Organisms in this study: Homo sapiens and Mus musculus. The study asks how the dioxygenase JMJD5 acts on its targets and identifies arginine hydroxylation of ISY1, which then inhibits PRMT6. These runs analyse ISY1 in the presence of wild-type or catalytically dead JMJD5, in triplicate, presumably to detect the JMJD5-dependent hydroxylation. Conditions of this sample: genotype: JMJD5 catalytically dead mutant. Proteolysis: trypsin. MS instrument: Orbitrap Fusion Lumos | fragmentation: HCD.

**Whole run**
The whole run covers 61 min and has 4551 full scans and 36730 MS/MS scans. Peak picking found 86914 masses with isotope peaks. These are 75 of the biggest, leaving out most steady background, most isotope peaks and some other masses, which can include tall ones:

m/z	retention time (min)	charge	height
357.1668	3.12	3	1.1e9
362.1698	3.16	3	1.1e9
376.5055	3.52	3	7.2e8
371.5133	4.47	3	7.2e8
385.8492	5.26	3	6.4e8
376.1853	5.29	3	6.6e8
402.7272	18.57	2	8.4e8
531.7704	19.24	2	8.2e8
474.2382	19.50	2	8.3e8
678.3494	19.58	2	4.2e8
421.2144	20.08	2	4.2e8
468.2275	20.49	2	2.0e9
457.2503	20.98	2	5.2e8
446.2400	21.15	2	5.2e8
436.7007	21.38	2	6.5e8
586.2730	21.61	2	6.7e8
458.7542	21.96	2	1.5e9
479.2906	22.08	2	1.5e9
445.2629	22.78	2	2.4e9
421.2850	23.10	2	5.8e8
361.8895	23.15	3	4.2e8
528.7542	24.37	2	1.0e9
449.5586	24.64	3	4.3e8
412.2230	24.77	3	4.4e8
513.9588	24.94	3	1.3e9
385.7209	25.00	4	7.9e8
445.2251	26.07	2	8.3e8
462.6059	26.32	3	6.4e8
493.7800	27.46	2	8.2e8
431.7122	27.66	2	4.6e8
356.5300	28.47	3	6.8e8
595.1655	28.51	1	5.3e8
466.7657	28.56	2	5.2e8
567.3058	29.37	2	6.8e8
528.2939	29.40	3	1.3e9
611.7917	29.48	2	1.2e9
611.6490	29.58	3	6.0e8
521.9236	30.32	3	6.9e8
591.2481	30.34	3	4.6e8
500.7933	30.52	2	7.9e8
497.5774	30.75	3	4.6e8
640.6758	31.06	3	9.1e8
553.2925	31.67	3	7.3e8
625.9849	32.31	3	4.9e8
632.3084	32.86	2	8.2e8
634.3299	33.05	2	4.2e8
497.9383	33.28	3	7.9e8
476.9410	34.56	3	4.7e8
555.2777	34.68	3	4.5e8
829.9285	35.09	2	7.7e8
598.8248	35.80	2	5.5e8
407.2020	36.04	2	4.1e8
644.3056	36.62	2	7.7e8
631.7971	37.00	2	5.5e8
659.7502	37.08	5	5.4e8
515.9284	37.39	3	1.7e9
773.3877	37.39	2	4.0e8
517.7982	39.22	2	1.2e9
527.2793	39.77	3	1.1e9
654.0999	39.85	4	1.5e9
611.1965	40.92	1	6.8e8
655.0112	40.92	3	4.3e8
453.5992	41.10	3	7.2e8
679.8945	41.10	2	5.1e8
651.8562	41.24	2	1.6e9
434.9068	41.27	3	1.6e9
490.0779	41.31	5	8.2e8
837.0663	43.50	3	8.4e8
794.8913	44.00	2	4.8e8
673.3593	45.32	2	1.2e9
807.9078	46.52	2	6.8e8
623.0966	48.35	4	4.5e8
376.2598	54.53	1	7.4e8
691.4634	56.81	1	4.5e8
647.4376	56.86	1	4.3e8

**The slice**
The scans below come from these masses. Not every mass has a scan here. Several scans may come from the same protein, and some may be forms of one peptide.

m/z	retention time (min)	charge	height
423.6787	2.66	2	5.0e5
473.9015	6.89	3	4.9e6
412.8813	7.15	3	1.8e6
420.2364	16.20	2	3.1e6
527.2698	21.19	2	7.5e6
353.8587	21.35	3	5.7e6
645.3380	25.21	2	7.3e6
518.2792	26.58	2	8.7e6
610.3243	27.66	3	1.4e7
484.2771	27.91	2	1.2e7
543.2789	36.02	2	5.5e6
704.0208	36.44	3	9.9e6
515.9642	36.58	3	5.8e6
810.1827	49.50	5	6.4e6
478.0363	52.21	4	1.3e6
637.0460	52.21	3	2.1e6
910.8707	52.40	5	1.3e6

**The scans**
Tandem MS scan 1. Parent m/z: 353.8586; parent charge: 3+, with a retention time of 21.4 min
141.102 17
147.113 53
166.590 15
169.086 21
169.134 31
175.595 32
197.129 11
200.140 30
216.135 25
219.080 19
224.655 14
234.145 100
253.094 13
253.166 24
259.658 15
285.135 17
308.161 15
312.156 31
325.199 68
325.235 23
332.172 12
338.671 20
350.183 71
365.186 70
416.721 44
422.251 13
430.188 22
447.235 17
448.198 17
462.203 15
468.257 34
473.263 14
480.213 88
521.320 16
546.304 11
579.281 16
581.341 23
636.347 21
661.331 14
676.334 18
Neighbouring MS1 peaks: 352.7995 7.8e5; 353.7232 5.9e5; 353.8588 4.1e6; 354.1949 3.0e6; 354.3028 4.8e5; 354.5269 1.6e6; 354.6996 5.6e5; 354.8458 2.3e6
Labelled peaks: 147.113 (y1 +K) | 234.145 (y2 +S) | 365.186 (y3 +M) | 480.213 (y4 +D) | 579.281 (y5 +V) | 676.334 (y6 +P) | 338.671 (y6++) | 416.721 (y7++ +R) | 473.263 (y8++ +I) | 216.135 (y2-H2O) | 462.203 (y4-H2O) | 200.140 (a2) | 169.134 (int. PV-CO) | 197.129 (int. PV) | 219.080 (int. MS) | 312.156 (int. PVD) | 468.257 (int. RPVD)
Peptide: NIRPVDMSK
Est. probability: 0.50
Runners-up: NLRPVDMSK [0.50]
Leucine and isoleucine cannot be told apart here.
From: EH domain-binding protein 1 (EHBP1, Q8NDI1)

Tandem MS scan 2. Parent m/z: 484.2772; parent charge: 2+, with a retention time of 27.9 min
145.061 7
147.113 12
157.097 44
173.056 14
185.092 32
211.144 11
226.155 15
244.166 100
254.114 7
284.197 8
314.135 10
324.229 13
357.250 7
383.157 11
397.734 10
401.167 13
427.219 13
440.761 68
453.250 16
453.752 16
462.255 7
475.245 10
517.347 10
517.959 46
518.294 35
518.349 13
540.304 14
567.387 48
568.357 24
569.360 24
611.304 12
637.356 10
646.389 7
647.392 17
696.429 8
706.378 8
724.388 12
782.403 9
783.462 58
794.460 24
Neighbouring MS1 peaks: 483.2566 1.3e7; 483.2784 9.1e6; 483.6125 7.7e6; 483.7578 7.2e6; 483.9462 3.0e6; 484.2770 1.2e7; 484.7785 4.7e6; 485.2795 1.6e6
Labelled peaks: 147.113 (y1 +K) | 244.166 (y2 +P) | 357.250 (y3 +I) | 567.387 (y5 +PL) | 284.197 (y5++) | 696.429 (y6 +E) | 783.462 (y7 +S) | 440.761 (y8++ +P) | 185.092 (b2 +SP) | 401.167 (b4 +SE) | 611.304 (b6 +PL) | 724.388 (b7 +I) | 226.155 (y2-H2O) | 254.114 (b3-H2O) | 383.157 (b4-H2O) | 706.378 (b7-H2O) | 157.097 (a2) | 211.144 (int. PL) | 314.135 (int. PSE) | 324.229 (int. PLI) | 427.219 (int. SEPL) | 637.356 (int. PSEPLI)
Peptide: SPSEPLIPK
Est. probability: 0.99
From: Cell division control protein 6 homolog (CDC6, Q99741)

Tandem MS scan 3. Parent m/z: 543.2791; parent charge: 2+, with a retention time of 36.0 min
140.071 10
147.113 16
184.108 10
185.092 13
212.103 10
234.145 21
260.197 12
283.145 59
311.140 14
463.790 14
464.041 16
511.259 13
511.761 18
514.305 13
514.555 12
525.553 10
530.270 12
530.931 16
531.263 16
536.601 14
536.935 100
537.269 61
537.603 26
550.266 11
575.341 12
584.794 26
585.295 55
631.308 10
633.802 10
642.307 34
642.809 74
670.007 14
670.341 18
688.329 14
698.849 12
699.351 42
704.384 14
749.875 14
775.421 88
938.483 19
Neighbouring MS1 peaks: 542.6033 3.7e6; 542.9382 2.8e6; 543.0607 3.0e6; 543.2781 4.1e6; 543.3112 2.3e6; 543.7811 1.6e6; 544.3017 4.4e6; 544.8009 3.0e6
Labelled peaks: 147.113 (y1 +K) | 260.197 (y2 +L) | 575.341 (y5 +LSD) | 704.384 (y6 +E) | 775.421 (y7 +A) | 938.483 (y8 +Y) | 311.140 (b2 +FY) | 283.145 (a2)
Peptide: FYAELSDLK
Est. probability: 0.99
From: EH domain-binding protein 1 (EHBP1, Q8NDI1)

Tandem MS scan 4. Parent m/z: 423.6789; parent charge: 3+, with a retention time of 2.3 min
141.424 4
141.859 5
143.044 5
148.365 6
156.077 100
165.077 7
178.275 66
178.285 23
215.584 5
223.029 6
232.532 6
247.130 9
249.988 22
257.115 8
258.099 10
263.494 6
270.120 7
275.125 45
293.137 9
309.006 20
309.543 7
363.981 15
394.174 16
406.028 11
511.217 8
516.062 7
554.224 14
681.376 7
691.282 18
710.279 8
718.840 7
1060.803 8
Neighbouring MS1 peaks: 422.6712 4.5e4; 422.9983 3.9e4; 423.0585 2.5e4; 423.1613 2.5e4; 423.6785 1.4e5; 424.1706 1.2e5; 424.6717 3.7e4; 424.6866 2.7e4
Labelled peaks: nothing assigned
Peptide: no reliable match

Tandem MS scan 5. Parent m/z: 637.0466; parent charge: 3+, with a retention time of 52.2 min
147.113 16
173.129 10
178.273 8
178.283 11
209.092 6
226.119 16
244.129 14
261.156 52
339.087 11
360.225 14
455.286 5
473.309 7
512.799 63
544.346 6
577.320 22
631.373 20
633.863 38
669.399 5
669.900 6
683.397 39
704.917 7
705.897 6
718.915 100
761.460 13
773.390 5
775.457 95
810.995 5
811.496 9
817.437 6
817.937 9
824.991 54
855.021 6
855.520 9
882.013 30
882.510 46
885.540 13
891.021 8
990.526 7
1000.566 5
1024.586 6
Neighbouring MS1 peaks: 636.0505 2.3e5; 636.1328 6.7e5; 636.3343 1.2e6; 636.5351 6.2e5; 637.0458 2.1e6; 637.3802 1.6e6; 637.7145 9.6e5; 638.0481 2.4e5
Labelled peaks: 147.113 (y1 +K) | 261.156 (y2 +N) | 360.225 (y3 +V) | 473.309 (y4 +L) | 544.346 (y5 +A) | 885.540 (y8 +ELV) | 1000.566 (y9 +D) | 683.397 (b5) | 455.286 (b7++ +LL) | 1024.586 (b8 +D) | 512.799 (b8++) | 577.320 (b9++ +E) | 633.863 (b10++ +L) | 718.915 (b12++ +VA) | 775.457 (b13++ +L) | 824.991 (b14++ +V) | 882.013 (b15++ +N) | 244.129 (y2-NH3) | 631.373 (precursor-NH3+++) | 882.510 (b15++ isotope)
Peptide: RREQLLLDELVALVNK
Est. probability: 0.99
From: EH domain-binding protein 1 (EHBP1, Q8NDI1)

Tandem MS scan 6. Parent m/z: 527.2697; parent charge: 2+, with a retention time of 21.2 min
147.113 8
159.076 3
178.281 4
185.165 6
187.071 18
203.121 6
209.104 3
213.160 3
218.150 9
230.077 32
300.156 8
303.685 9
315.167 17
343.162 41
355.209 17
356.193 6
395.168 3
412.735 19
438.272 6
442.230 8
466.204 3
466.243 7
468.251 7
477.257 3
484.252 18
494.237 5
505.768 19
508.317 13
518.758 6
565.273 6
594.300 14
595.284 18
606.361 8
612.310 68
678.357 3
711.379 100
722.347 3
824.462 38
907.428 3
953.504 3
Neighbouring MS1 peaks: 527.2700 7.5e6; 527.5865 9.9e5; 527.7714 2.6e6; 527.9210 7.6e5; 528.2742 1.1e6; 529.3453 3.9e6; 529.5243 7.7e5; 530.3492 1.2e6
Labelled peaks: 147.113 (y1 +K) | 218.150 (y2 +A) | 355.209 (y3 +H) | 484.252 (y4 +E) | 612.310 (y5 +Q) | 711.379 (y6 +V) | 356.193 (y6++) | 824.462 (y7 +L) | 412.735 (y7++) | 953.504 (y8 +E) | 477.257 (y8++) | 230.077 (b2 +[Carbamyl]-GE) | 343.162 (b3 +L) | 442.230 (b4 +V) | 907.428 (b8) | 466.243 (y4-H2O) | 594.300 (y5-H2O) | 595.284 (y5-NH3) | 468.251 (y8-H2O++) | 315.167 (a3) | 518.758 (precursor-NH3++) | 185.165 (int. LV-CO) | 209.104 (int. HA) | 213.160 (int. LV) | 395.168 (int. QEH) | 466.204 (int. QEHA) | 494.237 (int. VQEH)
Peptide: [Carbamyl]-GELVQEHAK
Est. probability: 0.90
From: Phosphatidate phosphatase LPIN1 (LPIN1, Q14693)

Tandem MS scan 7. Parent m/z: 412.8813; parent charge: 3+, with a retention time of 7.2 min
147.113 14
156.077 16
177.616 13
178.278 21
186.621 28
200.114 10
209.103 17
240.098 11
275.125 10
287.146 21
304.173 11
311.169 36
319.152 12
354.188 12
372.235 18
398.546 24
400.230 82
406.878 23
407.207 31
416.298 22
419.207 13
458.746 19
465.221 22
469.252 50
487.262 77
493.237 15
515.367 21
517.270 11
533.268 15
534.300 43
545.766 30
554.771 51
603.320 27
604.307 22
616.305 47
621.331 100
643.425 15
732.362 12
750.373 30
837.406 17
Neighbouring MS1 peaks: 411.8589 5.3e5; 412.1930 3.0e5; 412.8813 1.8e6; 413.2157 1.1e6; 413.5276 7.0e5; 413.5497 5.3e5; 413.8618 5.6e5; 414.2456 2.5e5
Labelled peaks: nothing assigned
Peptide: unassigned

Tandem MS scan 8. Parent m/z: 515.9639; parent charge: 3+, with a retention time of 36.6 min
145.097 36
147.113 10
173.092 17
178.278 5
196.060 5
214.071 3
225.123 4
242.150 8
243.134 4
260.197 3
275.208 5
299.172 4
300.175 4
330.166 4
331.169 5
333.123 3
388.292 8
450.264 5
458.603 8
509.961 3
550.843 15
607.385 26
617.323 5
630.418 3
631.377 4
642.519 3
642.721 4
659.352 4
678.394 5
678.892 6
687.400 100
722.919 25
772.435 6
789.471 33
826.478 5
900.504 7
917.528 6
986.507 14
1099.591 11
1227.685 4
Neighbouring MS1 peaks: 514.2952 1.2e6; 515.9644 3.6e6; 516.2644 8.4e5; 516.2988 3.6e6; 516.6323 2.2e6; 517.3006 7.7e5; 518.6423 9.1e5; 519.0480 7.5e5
Labelled peaks: 147.113 (y1 +K) | 275.208 (y2 +K) | 388.292 (y3 +L) | 631.377 (y5 +QD) | 550.843 (y9++) | 607.385 (y10++ +L) | 687.400 (y11++ +C[Carbamidomethyl]) | 458.603 (y11+++) | 722.919 (y12++ +A) | 173.092 (b2 +TA) | 333.123 (b3 +C[Carbamidomethyl]) | 678.394 (y11-H2O++) | 678.892 (y11-NH3++) | 145.097 (a2) | 509.961 (precursor-H2O+++) | 242.150 (int. LQ)
Peptide: TAC[Carbamidomethyl]LSRILQDLKK
Est. probability: 0.99
From: Cell division control protein 6 homolog (CDC6, Q99741)

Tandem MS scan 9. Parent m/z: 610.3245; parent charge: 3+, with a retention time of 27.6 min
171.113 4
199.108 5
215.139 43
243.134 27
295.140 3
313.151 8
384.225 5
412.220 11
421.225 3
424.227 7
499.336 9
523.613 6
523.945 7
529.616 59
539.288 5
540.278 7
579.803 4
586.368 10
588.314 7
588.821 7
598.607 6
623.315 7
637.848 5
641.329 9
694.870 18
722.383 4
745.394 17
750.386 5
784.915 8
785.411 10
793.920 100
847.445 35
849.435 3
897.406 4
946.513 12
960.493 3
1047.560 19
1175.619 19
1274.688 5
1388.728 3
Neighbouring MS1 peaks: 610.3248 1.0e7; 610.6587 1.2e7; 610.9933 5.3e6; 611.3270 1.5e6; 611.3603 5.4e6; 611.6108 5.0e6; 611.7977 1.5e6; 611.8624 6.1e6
Labelled peaks: 499.336 (y4) | 586.368 (y5 +S) | 847.445 (y7 +TC[Carbamidomethyl]) | 424.227 (y7++) | 946.513 (y8 +V) | 1047.560 (y9 +T) | 1175.619 (y10 +Q) | 588.314 (y10++) | 1274.688 (y11 +V) | 637.848 (y11++) | 1388.728 (y12 +N) | 694.870 (y12++) | 745.394 (y13++ +T) | 793.920 (y14++ +P) | 529.616 (y14+++) | 243.134 (b2 +LE) | 579.803 (y10-NH3++) | 784.915 (y14-H2O++) | 785.411 (y14-NH3++) | 849.435 (y15-H2O++) | 215.139 (a2) | 171.113 (int. PT-CO) | 199.108 (int. PT) | 295.140 (int. PTN-H2O) | 313.151 (int. PTN) | 412.220 (int. PTNV) | 540.278 (int. PTNVQ) | 641.329 (int. PTNVQT) | 588.821 (y10++ isotope)
Peptide: LEPTNVQTVTC[Carbamidomethyl]SPRVK
Est. probability: 0.99
From: Cell division control protein 6 homolog (CDC6, Q99741)

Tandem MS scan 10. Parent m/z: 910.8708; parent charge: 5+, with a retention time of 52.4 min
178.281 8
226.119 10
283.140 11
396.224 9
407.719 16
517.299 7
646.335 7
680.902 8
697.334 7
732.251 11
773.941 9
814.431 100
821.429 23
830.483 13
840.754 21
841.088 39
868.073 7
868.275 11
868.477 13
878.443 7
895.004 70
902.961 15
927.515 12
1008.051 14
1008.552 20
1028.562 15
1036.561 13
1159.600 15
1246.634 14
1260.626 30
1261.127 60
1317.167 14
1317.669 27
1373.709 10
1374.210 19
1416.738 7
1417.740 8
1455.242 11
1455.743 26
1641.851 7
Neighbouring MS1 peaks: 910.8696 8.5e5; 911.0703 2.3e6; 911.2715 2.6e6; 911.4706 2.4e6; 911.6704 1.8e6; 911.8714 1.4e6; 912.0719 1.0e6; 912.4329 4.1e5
Labelled peaks: 517.299 (y4) | 646.335 (y5 +E) | 814.431 (y7 +PA) | 407.719 (y7++) | 927.515 (y8 +L) | 1028.562 (y9 +T) | 1159.600 (y10 +M) | 1246.634 (y11 +S) | 1416.738 (y13 +GL) | 1641.851 (y15 +PQ) | 821.429 (y15++) | 902.961 (y16++ +Y) | 680.902 (b11++) | 773.941 (b12++ +W) | 830.483 (b13++ +L) | 895.004 (b14++ +E) | 1008.051 (b16++ +PE) | 1036.561 (b17++ +G) | 1260.626 (b21++) | 840.754 (b21+++) | 1317.167 (b22++ +L) | 878.443 (b22+++) | 1373.709 (b23++ +I) | 1455.242 (b24++ +Y) | 226.119 (int. PQ) | 283.140 (int. PQG) | 396.224 (int. PQGL) | 841.088 (b21+++ isotope) | 1008.552 (b16++ isotope) | 1261.127 (b21++ isotope) | 1317.669 (b22++ isotope) | 1374.210 (b23++ isotope) | 1417.740 (y13 isotope) | 1455.743 (b24++ isotope)
Peptide: VLRFPNRLHQVWLEPEGMDSDLIYPQGLSMTLPAELQEK
Est. probability: 0.90
From: 5-taurinomethyluridine-[tRNA] synthase subunit MTO1, mitochondrial (MTO1, Q9Y2Z2)

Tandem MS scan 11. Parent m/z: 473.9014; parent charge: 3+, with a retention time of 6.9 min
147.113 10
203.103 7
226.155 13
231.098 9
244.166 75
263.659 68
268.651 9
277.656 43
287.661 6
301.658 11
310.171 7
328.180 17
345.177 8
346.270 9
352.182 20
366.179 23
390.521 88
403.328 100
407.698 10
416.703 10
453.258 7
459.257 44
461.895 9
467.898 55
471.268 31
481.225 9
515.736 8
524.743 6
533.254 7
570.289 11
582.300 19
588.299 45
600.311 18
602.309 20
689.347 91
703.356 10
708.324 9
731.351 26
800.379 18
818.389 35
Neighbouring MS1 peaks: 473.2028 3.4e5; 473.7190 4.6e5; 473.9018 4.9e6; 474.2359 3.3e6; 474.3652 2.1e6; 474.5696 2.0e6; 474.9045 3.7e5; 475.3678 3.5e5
Labelled peaks: 147.113 (y1 +K) | 244.166 (y2 +P) | 459.257 (y4 +SQ) | 588.299 (y5 +E) | 689.347 (y6 +T) | 345.177 (y6++) | 818.389 (y7 +E) | 471.268 (b4) | 602.309 (b5 +M) | 301.658 (b5++) | 731.351 (b6 +E) | 366.179 (b6++) | 416.703 (b7++ +T) | 481.225 (b8++ +E) | 524.743 (b9++ +S) | 226.155 (y2-H2O) | 570.289 (y5-H2O) | 800.379 (y7-H2O) | 453.258 (b4-H2O) | 407.698 (b7-H2O++) | 515.736 (b9-H2O++) | 703.356 (a6) | 467.898 (precursor-H2O+++) | 203.103 (int. ET-CO) | 231.098 (int. ET)
Peptide: RKGEMETESQPK
Est. probability: 0.99
From: PABIR family member 2 (PABIR2, Q7Z309)

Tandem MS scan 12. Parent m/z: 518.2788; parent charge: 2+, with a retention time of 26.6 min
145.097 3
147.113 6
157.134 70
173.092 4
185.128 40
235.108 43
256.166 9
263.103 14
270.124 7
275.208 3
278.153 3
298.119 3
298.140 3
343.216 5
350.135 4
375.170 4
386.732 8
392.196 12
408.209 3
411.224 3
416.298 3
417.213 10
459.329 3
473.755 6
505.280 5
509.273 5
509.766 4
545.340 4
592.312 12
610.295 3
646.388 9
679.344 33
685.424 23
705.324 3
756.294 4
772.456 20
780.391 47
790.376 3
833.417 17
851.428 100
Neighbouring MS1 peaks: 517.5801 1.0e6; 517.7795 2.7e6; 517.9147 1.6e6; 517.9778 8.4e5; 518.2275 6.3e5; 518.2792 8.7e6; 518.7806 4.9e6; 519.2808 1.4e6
Labelled peaks: 147.113 (y1 +K) | 278.153 (y2 +M) | 392.196 (y3 +N) | 505.280 (y4 +I) | 592.312 (y5 +S) | 679.344 (y6 +S) | 780.391 (y7 +T) | 851.428 (y8 +A) | 185.128 (b2 +AL) | 256.166 (b3 +A) | 375.170 (y3-NH3) | 833.417 (y8-H2O) | 417.213 (y8-H2O++) | 473.755 (y9-H2O++) | 157.134 (a2) | 509.273 (precursor-H2O++) | 509.766 (precursor-NH3++) | 145.097 (int. AT-CO) | 173.092 (int. AT)
Peptide: ALATSSINMK
Est. probability: 0.99
From: EH domain-binding protein 1 (EHBP1, Q8NDI1)

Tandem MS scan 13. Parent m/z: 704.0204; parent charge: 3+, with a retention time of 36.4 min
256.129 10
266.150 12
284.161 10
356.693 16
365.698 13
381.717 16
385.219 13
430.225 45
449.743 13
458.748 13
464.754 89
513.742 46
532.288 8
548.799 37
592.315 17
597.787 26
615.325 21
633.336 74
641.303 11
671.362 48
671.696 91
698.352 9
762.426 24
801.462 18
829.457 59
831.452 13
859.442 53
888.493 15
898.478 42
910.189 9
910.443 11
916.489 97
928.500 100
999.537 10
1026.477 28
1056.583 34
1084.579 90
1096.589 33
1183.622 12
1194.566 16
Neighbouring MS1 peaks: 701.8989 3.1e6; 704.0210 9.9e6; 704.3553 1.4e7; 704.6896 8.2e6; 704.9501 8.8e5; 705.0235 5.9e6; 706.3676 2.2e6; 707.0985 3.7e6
Labelled peaks: 762.426 (y7) | 381.717 (y7++) | 1026.477 (y9 +PS[Phospho]) | 513.742 (y9++) | 1194.566 (y11 +PA) | 597.787 (y11++) | 641.303 (y12++ +S) | 385.219 (b3 +RID) | 532.288 (b4 +F) | 633.336 (b5 +T) | 365.698 (b6++ +P) | 829.457 (b7 +V) | 916.489 (b8 +S) | 458.748 (b8++) | 1084.579 (b10 +PA) | 831.452 (y8-H3PO4) | 928.500 (y9-H3PO4) | 464.754 (y9-H3PO4++) | 999.537 (y10-H3PO4) | 1096.589 (y11-H3PO4) | 548.799 (y11-H3PO4++) | 1183.622 (y12-H3PO4) | 592.315 (y12-H3PO4++) | 615.325 (b5-H2O) | 356.693 (b6-H2O++) | 898.478 (b8-H2O) | 449.743 (b8-H2O++) | 801.462 (a7) | 888.493 (a8) | 1056.583 (a10) | 671.362 (precursor-H3PO4+++) | 698.352 (precursor-NH3+++) | 256.129 (int. SPA) | 266.150 (int. PAP) | 284.161 (int. PVS) | 671.696 (precursor-H3PO4+++ isotope)
Peptide: RIDFTPVSPAPS[Phospho]PTRGFGK
Est. probability: 0.99
From: PABIR family member 2 (PABIR2, Q7Z309)

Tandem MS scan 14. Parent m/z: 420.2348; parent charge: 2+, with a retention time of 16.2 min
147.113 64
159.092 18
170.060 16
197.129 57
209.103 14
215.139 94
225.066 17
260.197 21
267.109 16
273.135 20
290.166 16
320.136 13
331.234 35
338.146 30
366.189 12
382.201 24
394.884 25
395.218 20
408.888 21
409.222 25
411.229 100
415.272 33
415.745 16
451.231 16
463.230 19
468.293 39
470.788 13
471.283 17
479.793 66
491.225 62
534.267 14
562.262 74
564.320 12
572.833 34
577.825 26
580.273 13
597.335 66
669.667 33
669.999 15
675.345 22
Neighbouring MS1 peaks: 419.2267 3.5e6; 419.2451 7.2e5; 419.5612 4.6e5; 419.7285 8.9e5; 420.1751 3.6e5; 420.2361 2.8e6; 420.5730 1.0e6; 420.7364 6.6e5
Labelled peaks: 147.113 (y1 +K) | 260.197 (y2 +L) | 331.234 (y3 +A) | 468.293 (y4 +H) | 597.335 (y5 +E) | 580.273 (b5) | 290.166 (y5-H2O++) | 491.225 (b4-H2O) | 562.262 (b5-H2O) | 675.345 (b6-H2O) | 215.139 (a2) | 411.229 (precursor-H2O++) | 209.103 (int. HA) | 267.109 (int. EH) | 320.136 (int. EHA-H2O) | 338.146 (int. EHA) | 451.231 (int. IEHA)
Peptide: EIEHALK
Est. probability: 0.98
From: Cell division control protein 6 homolog (CDC6, Q99741)

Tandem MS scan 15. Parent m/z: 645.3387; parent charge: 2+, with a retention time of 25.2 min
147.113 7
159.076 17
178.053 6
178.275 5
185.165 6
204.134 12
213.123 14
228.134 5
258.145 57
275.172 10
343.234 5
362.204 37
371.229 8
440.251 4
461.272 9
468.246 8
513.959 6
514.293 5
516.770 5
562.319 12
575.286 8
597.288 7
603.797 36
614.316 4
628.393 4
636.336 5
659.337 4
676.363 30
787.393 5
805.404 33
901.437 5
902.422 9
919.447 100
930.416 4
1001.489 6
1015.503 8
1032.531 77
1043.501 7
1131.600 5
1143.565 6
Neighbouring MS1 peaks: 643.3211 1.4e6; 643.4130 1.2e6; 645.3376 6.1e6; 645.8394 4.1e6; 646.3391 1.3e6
Labelled peaks: 147.113 (y1 +K) | 204.134 (y2 +G) | 275.172 (y3 +A) | 362.204 (y4 +S) | 461.272 (y5 +V) | 562.319 (y6 +T) | 676.363 (y7 +N) | 805.404 (y8 +E) | 919.447 (y9 +N) | 1032.531 (y10 +L) | 516.770 (y10++) | 1131.600 (y11 +V) | 159.076 (b2 +TG) | 258.145 (b3 +V) | 371.229 (b4 +L) | 614.316 (b6 +NE) | 1015.503 (b10) | 1143.565 (b12 +AG) | 659.337 (y7-NH3) | 787.393 (y8-H2O) | 901.437 (y9-H2O) | 902.422 (y9-NH3) | 468.246 (b5-NH3) | 597.288 (b6-NH3) | 343.234 (a4) | 636.336 (precursor-H2O++) | 228.134 (int. LN)
Peptide: TGVLNENTVSAGK
Est. probability: 0.99
From: EH domain-binding protein 1 (EHBP1, Q8NDI1)

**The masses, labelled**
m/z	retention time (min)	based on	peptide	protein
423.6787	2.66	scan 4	no label	-
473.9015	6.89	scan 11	RKGEMETESQPK	PABIR2
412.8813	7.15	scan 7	no label	-
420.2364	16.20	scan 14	EIEHALK	CDC6
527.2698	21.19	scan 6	[Carbamyl]-GELVQEHAK	LPIN1
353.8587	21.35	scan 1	NIRPVDMSK (I or L uncertain)	EHBP1
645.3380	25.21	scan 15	TGVLNENTVSAGK	EHBP1
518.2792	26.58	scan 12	ALATSSINMK	EHBP1
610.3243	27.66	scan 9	LEPTNVQTVTC[Carbamidomethyl]SPRVK	CDC6
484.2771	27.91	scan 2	SPSEPLIPK	CDC6
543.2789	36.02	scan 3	FYAELSDLK	EHBP1
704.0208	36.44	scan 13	RIDFTPVSPAPS[Phospho]PTRGFGK	PABIR2
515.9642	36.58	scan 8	TAC[Carbamidomethyl]LSRILQDLKK	CDC6
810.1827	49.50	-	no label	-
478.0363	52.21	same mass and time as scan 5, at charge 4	RREQLLLDELVALVNK	EHBP1
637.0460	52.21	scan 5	RREQLLLDELVALVNK	EHBP1
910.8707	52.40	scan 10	VLRFPNRLHQVWLEPEGMDSDLIYPQGLSMTLPAELQEK	MTO1

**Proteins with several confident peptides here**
- Scans 1, 3, 5, 12 and 15: 5 peptides of EH domain-binding protein 1 (EHBP1, Q8NDI1). These scans cover residues 113-122, 344-352, 411-423, 584-592 and 1173-1188 of its 1231 residues.
- Scans 2, 8, 9 and 14: 4 peptides of Cell division control protein 6 homolog (CDC6, Q99741). These scans cover residues 34-49, 209-221, 419-427 and 540-546 of its 560 residues.
- Scans 11 and 13: 2 peptides of PABIR family member 2 (PABIR2, Q7Z309). These scans cover residues 108-126 and 166-177 of its 247 residues.